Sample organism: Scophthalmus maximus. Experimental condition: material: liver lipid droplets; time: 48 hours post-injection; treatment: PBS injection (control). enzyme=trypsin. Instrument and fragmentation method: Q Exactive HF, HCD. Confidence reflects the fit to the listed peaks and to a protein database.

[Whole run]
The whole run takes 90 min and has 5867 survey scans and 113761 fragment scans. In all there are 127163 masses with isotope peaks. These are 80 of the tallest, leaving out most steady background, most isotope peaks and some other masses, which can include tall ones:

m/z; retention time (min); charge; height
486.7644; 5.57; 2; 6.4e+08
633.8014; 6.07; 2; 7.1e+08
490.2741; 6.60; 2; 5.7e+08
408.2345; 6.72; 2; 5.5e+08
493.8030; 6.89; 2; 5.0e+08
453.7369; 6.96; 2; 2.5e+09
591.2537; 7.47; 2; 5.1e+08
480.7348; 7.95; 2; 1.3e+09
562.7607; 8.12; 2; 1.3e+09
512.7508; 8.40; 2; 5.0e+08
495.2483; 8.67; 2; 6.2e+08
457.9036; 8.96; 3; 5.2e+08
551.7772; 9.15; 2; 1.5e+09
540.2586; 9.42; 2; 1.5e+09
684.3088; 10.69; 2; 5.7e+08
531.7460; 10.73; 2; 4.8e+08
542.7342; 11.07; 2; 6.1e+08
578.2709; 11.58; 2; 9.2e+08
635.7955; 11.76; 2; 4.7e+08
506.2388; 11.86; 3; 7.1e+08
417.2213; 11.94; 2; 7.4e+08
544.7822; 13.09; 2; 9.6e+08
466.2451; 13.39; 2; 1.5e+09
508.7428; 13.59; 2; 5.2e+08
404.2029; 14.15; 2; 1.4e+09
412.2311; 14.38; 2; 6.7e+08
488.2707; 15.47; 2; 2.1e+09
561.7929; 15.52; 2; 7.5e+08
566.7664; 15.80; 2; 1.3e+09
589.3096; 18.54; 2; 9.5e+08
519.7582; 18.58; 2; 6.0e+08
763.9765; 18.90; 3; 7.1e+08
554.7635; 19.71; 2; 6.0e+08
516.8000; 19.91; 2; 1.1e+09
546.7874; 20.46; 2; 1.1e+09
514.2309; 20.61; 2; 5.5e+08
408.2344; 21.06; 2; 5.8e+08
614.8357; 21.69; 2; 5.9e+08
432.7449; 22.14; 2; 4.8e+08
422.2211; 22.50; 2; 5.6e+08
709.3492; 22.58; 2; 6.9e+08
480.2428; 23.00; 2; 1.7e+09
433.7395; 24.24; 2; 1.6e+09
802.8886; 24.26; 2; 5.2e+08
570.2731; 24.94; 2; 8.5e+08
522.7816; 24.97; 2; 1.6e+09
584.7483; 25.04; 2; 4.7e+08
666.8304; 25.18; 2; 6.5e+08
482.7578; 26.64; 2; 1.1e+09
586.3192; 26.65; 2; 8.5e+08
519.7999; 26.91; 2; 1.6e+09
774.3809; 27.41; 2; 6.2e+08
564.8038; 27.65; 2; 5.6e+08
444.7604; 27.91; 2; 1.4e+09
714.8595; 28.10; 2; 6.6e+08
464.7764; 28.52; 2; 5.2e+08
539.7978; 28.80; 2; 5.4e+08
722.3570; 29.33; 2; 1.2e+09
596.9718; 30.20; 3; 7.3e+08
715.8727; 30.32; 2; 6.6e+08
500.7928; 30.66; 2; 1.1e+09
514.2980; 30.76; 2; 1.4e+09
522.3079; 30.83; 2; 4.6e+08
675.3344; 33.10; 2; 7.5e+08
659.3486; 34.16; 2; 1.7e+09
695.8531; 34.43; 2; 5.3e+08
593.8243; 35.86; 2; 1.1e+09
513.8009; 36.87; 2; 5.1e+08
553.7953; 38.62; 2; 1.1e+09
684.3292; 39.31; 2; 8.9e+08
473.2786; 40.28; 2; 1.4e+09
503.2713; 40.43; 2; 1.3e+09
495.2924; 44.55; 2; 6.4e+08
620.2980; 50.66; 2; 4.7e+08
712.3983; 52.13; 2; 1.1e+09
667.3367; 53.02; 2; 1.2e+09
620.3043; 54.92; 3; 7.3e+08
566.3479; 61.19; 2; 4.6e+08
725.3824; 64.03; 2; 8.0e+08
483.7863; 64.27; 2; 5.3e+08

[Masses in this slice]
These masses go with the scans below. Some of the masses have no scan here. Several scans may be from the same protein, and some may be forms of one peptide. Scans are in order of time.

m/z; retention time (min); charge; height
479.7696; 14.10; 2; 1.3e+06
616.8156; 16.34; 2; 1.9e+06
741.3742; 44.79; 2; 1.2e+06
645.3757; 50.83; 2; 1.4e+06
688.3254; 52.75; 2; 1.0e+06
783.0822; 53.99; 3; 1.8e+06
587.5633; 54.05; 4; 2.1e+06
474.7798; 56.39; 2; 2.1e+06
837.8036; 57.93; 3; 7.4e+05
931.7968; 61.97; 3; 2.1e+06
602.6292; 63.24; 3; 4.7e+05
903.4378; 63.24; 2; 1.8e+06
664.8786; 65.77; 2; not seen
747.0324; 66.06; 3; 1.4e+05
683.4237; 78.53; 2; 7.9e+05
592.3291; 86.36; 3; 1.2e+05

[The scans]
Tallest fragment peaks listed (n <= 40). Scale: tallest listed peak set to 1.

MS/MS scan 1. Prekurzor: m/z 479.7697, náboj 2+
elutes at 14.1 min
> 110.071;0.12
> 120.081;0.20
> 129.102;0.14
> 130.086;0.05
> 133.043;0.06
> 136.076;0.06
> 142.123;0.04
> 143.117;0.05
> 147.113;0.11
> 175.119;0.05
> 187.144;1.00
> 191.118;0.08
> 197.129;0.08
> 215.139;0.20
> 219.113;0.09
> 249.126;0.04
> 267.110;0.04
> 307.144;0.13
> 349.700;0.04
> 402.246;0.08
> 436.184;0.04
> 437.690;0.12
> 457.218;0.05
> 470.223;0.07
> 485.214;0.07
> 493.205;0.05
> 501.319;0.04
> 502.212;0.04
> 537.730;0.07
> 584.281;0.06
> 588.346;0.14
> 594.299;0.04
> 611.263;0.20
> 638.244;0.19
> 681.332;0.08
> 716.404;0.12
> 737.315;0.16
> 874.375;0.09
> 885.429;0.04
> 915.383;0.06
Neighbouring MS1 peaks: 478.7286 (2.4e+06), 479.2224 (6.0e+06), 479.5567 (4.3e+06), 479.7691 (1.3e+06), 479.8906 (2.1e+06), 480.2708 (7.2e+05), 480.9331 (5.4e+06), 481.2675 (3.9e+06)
Possible peptides:
1. EIQSVINR (prob. 0.99)
Source protein: Metalloendopeptidase (F2P81_015659, A0A6A4SJF0)
Matched peaks: y(1) 175.119; a(2) 215.139; y(6)-18^2+ 349.700; y(3) 402.246; y(4) 501.319; y(5) 588.346; y(6) 716.404
Further peaks fit a co-eluting peptide: TIFAEHVSDEC(+57.02)K (3+, m/z 479.22): y(1) 147.113; y(2) 307.144; y(3) 436.184; y(5) 638.244; y(6) 737.315; y(7) 874.375

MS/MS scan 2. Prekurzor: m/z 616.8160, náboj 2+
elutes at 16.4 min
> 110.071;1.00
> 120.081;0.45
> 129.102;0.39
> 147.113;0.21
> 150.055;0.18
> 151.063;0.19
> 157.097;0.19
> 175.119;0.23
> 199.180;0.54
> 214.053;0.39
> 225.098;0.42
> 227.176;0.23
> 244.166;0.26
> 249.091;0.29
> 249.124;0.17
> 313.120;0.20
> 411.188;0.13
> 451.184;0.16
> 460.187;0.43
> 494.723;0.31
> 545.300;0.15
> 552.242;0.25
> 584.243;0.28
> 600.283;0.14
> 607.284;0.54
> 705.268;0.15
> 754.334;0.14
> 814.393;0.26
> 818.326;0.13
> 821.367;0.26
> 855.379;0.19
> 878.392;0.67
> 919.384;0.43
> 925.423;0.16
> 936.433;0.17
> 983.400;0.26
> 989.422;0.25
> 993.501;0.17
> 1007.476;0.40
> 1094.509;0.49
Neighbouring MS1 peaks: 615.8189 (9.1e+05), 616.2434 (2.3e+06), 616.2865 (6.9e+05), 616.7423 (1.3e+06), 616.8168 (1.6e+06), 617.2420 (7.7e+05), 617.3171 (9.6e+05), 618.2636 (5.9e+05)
Possible peptides:
1. ILQGPSDDIM(+15.99)K (prob. 0.90)
Source protein: Metalloendopeptidase (F2P81_015659, A0A6A4SJF0)
Matched peaks: y(1)-18 129.102; y(1) 147.113; a(2) 199.180; b(2) 227.176; y(7)^2+ 411.188; y(9)-18^2+ 494.723; y(8)-64 814.393; y(7) 821.367; y(8) 878.392; y(9)-17 989.422

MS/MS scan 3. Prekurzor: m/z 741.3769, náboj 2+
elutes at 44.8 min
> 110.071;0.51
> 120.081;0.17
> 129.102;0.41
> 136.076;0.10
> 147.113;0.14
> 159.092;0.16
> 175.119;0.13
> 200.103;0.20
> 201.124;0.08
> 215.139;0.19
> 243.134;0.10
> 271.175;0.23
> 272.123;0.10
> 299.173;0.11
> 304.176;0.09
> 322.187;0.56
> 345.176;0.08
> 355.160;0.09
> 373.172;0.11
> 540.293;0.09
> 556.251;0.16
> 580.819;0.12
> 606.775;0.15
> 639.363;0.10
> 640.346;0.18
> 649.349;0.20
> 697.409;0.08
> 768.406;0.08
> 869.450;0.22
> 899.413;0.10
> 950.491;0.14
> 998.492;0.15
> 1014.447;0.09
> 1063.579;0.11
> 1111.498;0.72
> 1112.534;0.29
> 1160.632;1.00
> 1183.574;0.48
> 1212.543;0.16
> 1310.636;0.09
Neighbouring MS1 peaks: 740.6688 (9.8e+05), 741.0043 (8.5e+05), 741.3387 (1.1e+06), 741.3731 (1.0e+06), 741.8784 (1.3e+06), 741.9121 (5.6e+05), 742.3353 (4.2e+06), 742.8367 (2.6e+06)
Possible peptides:
1. AAGVANETEVAFFR (prob. 0.99)
Source protein: Putative UPF0538 protein C2orf76-like (SMAX5B_021662, A0A2U9C7W2)
Matched peaks: imm(F) 120.081; y(1) 175.119; b(3) 200.103; a(4) 271.175; b(4) 299.173; y(2)-18 304.176; y(2) 322.187; y(4) 540.293; y(5) 639.363; y(6) 768.406; y(7) 869.450; y(8) 998.492; y(9) 1112.534; y(10) 1183.574

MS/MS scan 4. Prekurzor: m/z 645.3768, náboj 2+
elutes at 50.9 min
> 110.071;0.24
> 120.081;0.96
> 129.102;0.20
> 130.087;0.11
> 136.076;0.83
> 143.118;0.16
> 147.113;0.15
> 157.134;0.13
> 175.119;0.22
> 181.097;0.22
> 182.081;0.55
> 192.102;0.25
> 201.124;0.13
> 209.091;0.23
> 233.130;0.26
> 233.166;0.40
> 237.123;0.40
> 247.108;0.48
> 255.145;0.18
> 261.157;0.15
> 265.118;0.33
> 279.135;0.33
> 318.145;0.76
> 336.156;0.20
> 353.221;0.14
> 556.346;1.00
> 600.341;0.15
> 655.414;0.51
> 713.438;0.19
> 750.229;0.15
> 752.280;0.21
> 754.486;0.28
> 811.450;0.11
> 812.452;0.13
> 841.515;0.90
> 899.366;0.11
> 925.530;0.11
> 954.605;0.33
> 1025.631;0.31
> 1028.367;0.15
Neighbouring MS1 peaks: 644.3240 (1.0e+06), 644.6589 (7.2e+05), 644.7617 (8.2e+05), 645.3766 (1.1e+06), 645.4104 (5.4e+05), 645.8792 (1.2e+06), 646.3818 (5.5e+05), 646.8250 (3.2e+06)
Possible peptides:
1. YTALSVVPAALGK (prob. 0.99)
Source protein: Prostamide/prostaglandin F synthase (F2P81_012542, A0A6A4SUQ1)
Matched peaks: y(1)-18 129.102; y(1)-17 130.087; imm(Y) 136.076; y(1) 147.113; internal LS 201.124; a(2) 237.123; b(2)-18 247.108; b(2) 265.118; b(3)-18 318.145; b(3) 336.156; internal PAAL 353.221; y(6) 556.346; y(7) 655.414; y(8) 754.486; y(9) 841.515; y(10) 954.605; y(11) 1025.631

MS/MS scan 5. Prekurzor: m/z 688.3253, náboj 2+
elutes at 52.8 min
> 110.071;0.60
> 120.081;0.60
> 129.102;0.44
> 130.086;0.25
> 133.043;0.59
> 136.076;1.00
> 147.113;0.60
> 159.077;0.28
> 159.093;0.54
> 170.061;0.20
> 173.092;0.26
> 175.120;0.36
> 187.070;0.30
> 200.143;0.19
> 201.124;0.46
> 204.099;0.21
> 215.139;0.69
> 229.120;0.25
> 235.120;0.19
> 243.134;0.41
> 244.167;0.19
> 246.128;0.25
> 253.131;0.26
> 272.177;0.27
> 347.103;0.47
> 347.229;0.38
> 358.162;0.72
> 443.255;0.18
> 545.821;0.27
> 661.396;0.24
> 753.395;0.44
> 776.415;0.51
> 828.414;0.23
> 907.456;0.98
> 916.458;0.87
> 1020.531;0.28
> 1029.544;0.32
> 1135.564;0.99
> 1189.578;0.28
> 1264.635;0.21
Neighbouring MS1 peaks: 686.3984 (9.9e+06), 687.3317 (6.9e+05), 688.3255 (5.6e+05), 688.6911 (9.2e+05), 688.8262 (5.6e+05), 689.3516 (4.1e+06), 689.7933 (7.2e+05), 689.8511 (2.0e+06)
Possible peptides:
1. GEC(+57.02)LYC(+57.02)FVSLK (prob. 0.99)
Source protein: Acetyl-coenzyme A synthetase (acss2l, A0A8D3ANG5)
Matched peaks: imm(F) 120.081; y(1)-18 129.102; y(1)-17 130.086; imm(C(cam)) 133.043; imm(Y) 136.076; y(1) 147.113; a(2) 159.077; b(2) 187.070; b(3) 347.103; y(3) 347.229; y(6) 753.395; y(7) 916.458; y(8) 1029.544; y(9) 1189.578

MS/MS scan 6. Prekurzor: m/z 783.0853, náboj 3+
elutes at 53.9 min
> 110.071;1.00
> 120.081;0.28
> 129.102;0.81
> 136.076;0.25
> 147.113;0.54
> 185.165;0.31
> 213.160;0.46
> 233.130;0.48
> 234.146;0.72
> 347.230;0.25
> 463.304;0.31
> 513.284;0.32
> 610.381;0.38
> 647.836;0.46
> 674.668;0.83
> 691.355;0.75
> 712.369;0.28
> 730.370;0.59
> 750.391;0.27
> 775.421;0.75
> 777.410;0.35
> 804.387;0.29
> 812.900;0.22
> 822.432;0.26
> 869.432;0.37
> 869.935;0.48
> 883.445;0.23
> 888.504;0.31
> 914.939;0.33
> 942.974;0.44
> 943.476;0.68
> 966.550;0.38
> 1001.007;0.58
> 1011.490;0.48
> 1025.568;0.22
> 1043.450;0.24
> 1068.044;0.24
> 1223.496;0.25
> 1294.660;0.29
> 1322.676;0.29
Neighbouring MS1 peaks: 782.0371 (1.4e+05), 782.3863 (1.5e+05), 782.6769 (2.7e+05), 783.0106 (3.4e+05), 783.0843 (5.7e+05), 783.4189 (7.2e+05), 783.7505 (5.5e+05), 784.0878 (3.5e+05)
Possible peptides:
1. VLLHFIQDSPGDHIALEDISK (prob. 0.99)
Source protein: Prostamide/prostaglandin F synthase (F2P81_012542, A0A6A4SUQ1)
Matched peaks: imm(H) 110.071; imm(F) 120.081; y(1)-18 129.102; y(1) 147.113; a(2) 185.165; b(2) 213.160; y(2) 234.146; y(3) 347.230; b(4) 463.304; y(9)^2+ 513.284; b(5) 610.381; y(12)^2+ 647.836; y(18)^3+ 674.668; y(13)^2+ 691.355; y(19)^3+ 712.369; b(13)^2+ 730.370; y(7) 775.421; prec-17^3+ 777.410; y(15)-17^2+ 804.387; y(15)^2+ 812.900; b(15)^2+ 822.432; y(16)^2+ 869.432; y(16)^2+ iso1 869.935; y(8) 888.504; y(17)^2+ 942.974; y(17)^2+ iso1 943.476; b(8) 966.550; b(18)^2+ 1001.007; y(18)^2+ 1011.490; y(9) 1025.568; y(19)^2+ 1068.044; y(12) 1294.660; b(12) 1322.676

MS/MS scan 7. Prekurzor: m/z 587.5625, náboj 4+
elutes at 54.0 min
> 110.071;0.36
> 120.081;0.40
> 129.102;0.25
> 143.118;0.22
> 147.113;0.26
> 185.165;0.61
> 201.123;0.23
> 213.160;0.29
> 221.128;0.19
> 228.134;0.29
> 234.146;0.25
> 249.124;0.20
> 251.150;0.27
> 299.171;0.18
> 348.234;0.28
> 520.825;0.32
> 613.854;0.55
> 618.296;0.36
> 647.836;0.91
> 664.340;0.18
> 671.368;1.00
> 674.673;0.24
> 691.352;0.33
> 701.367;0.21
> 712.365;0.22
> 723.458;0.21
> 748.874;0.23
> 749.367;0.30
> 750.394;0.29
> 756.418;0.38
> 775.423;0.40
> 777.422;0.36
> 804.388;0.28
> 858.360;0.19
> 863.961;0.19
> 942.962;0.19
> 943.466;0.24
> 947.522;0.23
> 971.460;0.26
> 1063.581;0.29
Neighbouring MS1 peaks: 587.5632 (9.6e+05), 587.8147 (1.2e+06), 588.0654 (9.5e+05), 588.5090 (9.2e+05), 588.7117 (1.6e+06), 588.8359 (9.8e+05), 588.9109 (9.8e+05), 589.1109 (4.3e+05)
Same neutral mass as scan 6, at another charge and at about the same time. The peaks in common include scan 6's y(1), y(2), y(7), y(12)^2+, y(13)^2+, y(17)^2+, y(18)^3+ and y(19)^3+.
Possible peptides:
1. VLLHFIQDSPGDHIALEDISK (prob. 0.99)
Source protein: Prostamide/prostaglandin F synthase (F2P81_012542, A0A6A4SUQ1)
Matched peaks: imm(H) 110.071; imm(F) 120.081; y(1)-18 129.102; y(1) 147.113; a(2) 185.165; internal IS 201.123; b(2) 213.160; y(2) 234.146; internal LH 251.150; y(12)^2+ 647.836; y(18)^3+ 674.673; y(13)^2+ 691.352; y(19)^3+ 712.365; b(6) 723.458; y(14)^2+ 748.874; y(7) 775.423; y(15)-17^2+ 804.388; y(17)^2+ 942.962; y(17)^2+ iso1 943.466

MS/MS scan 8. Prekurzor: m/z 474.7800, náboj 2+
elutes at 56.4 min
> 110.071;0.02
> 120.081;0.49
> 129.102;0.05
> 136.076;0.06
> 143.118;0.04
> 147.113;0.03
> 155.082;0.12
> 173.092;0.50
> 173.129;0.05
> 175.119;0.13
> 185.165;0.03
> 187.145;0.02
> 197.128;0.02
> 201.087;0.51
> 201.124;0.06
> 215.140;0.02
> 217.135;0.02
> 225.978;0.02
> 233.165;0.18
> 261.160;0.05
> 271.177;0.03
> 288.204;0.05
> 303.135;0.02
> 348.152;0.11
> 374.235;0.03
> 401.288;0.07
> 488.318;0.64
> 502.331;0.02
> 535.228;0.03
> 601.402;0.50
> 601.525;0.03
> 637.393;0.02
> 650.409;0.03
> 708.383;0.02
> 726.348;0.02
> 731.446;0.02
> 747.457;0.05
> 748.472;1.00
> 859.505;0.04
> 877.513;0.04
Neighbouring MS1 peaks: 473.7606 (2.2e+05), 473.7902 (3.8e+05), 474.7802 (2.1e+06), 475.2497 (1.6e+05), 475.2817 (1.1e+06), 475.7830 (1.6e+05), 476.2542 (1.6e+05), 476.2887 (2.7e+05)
Possible peptides:
1. AEFLSLLR (prob. 0.99)
Source protein: Metalloendopeptidase (F2P81_015659, A0A6A4SJF0)
Matched peaks: imm(F) 120.081; a(2) 173.092; internal LS-28 173.129; y(1) 175.119; b(2) 201.087; internal LS 201.124; internal FL-28 233.165; internal FL 261.160; y(2)-17 271.177; y(2) 288.204; b(3) 348.152; y(3) 401.288; y(4) 488.318; y(5) 601.402; y(6)-17 731.446; y(6) 748.472; y(7)-18 859.505; y(7) 877.513

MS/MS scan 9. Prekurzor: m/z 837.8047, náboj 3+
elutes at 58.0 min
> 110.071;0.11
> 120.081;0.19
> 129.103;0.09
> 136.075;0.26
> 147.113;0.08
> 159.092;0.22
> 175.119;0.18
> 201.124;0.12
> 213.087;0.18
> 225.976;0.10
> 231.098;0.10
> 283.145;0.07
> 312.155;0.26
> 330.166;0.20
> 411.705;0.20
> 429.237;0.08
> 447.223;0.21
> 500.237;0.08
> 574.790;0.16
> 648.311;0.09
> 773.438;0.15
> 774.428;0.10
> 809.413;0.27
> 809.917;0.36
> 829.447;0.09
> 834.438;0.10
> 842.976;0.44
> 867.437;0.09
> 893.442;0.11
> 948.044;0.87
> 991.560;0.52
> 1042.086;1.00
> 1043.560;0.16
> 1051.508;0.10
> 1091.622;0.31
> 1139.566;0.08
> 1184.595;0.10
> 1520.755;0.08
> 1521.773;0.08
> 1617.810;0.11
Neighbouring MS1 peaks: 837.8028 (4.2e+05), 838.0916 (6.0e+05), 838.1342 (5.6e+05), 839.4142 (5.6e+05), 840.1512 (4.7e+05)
Possible peptides:
1. ETVVTSPLPGPVVYETTTLRPVR (prob. 0.90)
Source protein: Metalloendopeptidase (F2P81_015659, A0A6A4SJF0)
Matched peaks: imm(Y) 136.075; y(1) 175.119; internal TV 201.124; b(2)-18 213.087; b(2) 231.098; b(3)-18 312.155; b(3) 330.166; b(4) 429.237; y(15)^2+ 842.976; y(17)^2+ 948.044; y(18)^2+ 991.560; y(19)^2+ 1042.086; y(20)^2+ 1091.622

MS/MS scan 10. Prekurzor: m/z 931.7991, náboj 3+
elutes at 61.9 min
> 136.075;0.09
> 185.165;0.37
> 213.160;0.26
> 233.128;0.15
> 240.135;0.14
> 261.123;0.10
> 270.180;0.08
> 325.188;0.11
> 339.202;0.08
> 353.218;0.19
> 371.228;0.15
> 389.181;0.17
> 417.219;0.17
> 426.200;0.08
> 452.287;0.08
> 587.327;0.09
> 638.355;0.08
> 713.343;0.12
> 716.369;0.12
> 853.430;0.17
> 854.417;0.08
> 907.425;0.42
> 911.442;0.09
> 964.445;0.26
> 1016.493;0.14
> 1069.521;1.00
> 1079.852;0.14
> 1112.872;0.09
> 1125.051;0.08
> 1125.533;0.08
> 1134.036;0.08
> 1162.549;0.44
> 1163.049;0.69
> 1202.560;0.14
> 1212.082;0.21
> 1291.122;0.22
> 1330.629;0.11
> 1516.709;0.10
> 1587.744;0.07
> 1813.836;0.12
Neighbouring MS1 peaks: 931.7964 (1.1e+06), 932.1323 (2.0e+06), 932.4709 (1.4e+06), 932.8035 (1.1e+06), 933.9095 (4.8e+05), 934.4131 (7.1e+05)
Possible peptides:
1. IVGTVGEPINPEAWQWYHEAVGQGR (prob. 0.99)
Source protein: Acetyl-coenzyme A synthetase (acss2l, A0A8D3ANG5)
Matched peaks: imm(Y) 136.075; a(2) 185.165; b(2) 213.160; b(3) 270.180; internal PIN 325.188; b(4)-18 353.218; b(4) 371.228; y(4) 417.219; b(5)-18 452.287; y(6) 587.327; b(7)-18 638.355; y(7) 716.369; y(8) 853.430; y(15)^2+ 907.425; y(16)^2+ 964.445; y(9) 1016.493; y(18)^2+ 1069.521; y(19)-17^2+ 1125.533; y(19)^2+ 1134.036; y(20)^2+ 1162.549; y(20)^2+ iso1 1163.049; y(10) 1202.560; y(21)^2+ 1212.082; y(23)^2+ 1291.122; y(11) 1330.629; y(12) 1516.709; y(13) 1587.744; y(15) 1813.836

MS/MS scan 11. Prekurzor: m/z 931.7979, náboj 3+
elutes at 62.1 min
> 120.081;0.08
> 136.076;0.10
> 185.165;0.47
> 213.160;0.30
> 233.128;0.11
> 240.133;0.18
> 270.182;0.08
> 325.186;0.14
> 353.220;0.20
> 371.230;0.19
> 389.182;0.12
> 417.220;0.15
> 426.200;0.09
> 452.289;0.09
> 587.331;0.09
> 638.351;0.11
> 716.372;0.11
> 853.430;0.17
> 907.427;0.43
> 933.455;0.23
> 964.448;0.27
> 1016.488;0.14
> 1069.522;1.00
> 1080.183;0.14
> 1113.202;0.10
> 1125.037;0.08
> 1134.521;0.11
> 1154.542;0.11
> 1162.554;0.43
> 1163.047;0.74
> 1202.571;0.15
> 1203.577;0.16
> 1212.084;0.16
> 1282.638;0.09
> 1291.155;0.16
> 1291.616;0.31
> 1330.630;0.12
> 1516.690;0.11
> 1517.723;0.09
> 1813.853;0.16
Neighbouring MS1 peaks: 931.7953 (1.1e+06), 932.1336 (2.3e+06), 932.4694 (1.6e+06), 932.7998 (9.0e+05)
Same precursor as scan 10 and at about the same time. Recurring here: that scan's y(10), y(11), y(15), y(15)^2+, y(16)^2+, y(18)^2+, y(20)^2+ and y(21)^2+.
Possible peptides:
1. IVGTVGEPINPEAWQWYHEAVGQGR (prob. 0.99)
Source protein: Acetyl-coenzyme A synthetase (acss2l, A0A8D3ANG5)
Matched peaks: imm(Y) 136.076; a(2) 185.165; b(2) 213.160; b(3) 270.182; internal PIN 325.186; b(4)-18 353.220; b(4) 371.230; y(4) 417.220; b(5)-18 452.289; y(6) 587.331; b(7)-18 638.351; y(7) 716.372; y(8) 853.430; y(15)^2+ 907.427; y(16)^2+ 964.448; y(9) 1016.488; y(18)^2+ 1069.522; y(19)-18^2+ 1125.037; y(20)^2+ 1162.554; y(20)^2+ iso1 1163.047; y(10) 1202.571; y(21)-17^2+ 1203.577; y(21)^2+ 1212.084; y(11) 1330.630; y(15) 1813.853

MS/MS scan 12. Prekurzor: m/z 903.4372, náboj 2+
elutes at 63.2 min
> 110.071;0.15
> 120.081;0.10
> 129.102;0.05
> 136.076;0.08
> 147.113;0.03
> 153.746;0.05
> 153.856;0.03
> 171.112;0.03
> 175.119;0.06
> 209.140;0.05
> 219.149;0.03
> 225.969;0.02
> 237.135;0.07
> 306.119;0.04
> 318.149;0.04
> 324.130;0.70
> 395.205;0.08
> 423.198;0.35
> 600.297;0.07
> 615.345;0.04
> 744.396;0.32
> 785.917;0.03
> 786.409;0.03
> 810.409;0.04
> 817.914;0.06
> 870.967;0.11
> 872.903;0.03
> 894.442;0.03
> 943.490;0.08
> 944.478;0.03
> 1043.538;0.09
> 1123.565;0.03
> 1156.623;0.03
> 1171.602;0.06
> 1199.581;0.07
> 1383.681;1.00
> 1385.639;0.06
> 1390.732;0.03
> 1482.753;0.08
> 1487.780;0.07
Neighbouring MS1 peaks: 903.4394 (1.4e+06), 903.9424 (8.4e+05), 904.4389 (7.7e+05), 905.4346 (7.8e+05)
Possible peptides:
1. DAHVPDLDSYLELYR (prob. 0.90)
Source protein: Acetyl-coenzyme A synthetase (acss2l, A0A8D3ANG5)
Matched peaks: imm(H) 110.071; imm(Y) 136.076; y(1) 175.119; internal HV-28 209.140; internal HV 237.135; b(3)-18 306.119; b(3) 324.130; a(4) 395.205; b(4) 423.198; y(13)^2+ 810.409; prec-18^2+ 894.442; y(7) 943.490; y(9) 1171.602; y(11) 1383.681; y(12) 1482.753

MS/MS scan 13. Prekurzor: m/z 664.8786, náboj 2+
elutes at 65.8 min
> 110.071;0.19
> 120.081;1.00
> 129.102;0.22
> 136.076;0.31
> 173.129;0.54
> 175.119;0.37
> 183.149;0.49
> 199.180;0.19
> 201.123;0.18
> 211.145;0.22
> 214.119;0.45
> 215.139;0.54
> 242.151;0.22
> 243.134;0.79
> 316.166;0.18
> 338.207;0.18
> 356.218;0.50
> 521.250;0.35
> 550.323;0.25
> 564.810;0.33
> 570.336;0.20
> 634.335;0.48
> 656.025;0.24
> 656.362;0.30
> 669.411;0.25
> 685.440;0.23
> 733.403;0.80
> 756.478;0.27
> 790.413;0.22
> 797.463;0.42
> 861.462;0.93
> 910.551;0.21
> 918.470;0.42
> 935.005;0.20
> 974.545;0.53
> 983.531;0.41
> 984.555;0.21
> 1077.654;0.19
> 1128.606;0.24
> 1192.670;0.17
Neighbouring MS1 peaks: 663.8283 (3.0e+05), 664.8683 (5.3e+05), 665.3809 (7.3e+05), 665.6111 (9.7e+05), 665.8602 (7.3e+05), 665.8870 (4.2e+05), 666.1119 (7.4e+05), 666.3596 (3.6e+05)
Possible peptides: no confident match

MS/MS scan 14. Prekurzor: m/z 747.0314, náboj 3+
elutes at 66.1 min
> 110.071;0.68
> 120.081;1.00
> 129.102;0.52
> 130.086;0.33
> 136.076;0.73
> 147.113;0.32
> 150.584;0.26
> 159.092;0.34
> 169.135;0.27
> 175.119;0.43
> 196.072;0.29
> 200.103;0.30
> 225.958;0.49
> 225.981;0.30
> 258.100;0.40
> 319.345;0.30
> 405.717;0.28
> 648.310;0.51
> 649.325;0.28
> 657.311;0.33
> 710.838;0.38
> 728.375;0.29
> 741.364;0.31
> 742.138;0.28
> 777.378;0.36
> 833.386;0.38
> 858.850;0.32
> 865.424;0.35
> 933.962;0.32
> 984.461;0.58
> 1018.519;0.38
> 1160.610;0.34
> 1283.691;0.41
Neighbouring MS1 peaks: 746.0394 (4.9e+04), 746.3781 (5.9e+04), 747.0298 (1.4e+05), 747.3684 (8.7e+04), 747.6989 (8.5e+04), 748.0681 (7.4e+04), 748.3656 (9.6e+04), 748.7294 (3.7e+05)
Possible peptides: unknown

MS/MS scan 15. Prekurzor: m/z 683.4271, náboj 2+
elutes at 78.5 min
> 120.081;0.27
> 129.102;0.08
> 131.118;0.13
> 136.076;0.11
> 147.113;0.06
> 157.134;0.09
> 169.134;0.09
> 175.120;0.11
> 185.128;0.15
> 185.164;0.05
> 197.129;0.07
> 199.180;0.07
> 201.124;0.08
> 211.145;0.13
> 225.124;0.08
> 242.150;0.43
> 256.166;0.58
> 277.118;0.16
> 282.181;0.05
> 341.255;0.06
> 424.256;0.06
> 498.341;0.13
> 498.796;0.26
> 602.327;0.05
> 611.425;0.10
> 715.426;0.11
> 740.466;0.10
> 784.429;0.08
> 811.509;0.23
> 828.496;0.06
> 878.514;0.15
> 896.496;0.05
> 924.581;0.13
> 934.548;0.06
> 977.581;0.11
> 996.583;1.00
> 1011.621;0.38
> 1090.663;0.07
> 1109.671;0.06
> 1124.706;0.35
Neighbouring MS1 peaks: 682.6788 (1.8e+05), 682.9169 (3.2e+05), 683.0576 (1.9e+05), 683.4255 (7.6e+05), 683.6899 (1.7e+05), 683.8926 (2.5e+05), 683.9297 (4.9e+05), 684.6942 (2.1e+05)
Possible peptides:
1. LQISLAEIPLLR (prob. 0.99)
Source protein: Putative GTP-binding protein 6 (F2P81_006156, A0A6A4THA8)
Matched peaks: y(1) 175.120; b(2)-17 225.124; b(2) 242.150; b(4)-18 424.256; y(4) 498.341; y(5) 611.425; y(6) 740.466; y(7) 811.509; y(8) 924.581; y(9) 1011.621; y(10) 1124.706

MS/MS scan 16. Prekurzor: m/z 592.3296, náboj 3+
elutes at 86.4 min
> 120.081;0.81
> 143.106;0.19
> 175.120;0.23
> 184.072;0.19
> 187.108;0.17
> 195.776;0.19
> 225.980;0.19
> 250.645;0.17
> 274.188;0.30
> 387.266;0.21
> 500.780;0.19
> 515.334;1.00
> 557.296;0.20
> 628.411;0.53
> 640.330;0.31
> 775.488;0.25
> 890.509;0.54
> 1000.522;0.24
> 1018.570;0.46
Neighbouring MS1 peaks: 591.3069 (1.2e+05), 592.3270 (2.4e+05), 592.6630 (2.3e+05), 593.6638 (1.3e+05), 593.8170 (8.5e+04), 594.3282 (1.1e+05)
Possible peptides:
1. VSLEQTVQDFIQLVR (prob. 0.99)
Source protein: Putative UPF0538 protein C2orf76-like (SMAX5B_021662, A0A2U9C7W2)
Matched peaks: imm(F) 120.081; y(1) 175.120; b(2) 187.108; y(2) 274.188; y(3) 387.266; y(8)-18^2+ 500.780; y(4) 515.334; b(5) 557.296; y(5) 628.411; b(6)-18 640.330; y(6) 775.488; y(7) 890.509; y(8) 1018.570

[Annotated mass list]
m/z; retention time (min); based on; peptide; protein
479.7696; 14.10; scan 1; EIQSVINR; Metalloendopeptidase (A0A6A4SJF0)
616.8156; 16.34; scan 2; ILQGPSDDIM(+15.99)K; Metalloendopeptidase (A0A6A4SJF0)
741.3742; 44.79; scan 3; AAGVANETEVAFFR; Putative UPF0538 protein C2orf76-like (A0A2U9C7W2)
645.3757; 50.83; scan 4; YTALSVVPAALGK; Prostamide/prostaglandin F synthase (A0A6A4SUQ1)
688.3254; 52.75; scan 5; GEC(+57.02)LYC(+57.02)FVSLK; acss2l
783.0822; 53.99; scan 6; VLLHFIQDSPGDHIALEDISK; Prostamide/prostaglandin F synthase (A0A6A4SUQ1)
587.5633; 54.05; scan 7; VLLHFIQDSPGDHIALEDISK; Prostamide/prostaglandin F synthase (A0A6A4SUQ1)
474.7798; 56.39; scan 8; AEFLSLLR; Metalloendopeptidase (A0A6A4SJF0)
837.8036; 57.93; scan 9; ETVVTSPLPGPVVYETTTLRPVR; Metalloendopeptidase (A0A6A4SJF0)
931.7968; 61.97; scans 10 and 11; IVGTVGEPINPEAWQWYHEAVGQGR; acss2l
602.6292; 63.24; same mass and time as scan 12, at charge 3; DAHVPDLDSYLELYR; acss2l
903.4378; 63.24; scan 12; DAHVPDLDSYLELYR; acss2l
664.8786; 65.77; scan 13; not assigned; -
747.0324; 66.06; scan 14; not assigned; -
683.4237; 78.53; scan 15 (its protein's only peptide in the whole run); LQISLAEIPLLR; Putative GTP-binding protein 6 (A0A6A4THA8) (rests on one peptide)
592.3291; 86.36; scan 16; VSLEQTVQDFIQLVR; Putative UPF0538 protein C2orf76-like (A0A2U9C7W2)

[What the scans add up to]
- Scans 1, 2, 8 and 9: 4 peptides of Metalloendopeptidase (F2P81_015659, A0A6A4SJF0). These scans cover residues 25-32, 127-149, 269-279 and 319-326 of its 611 residues.
- Scans 3 and 16: 2 peptides of Putative UPF0538 protein C2orf76-like (SMAX5B_021662, A0A2U9C7W2). These scans cover residues 28-42 and 97-110 of its 125 residues.
- Scans 4, 6 and 7: 2 peptides of Prostamide/prostaglandin F synthase (F2P81_012542, A0A6A4SUQ1). These scans cover residues 108-120 and 158-178 of its 251 residues.
- Scans 5, 10, 11 and 12: 3 peptides of Acetyl-coenzyme A synthetase (acss2l, A0A8D3ANG5). These scans cover residues 29-43, 415-439 and 589-599 of its 682 residues.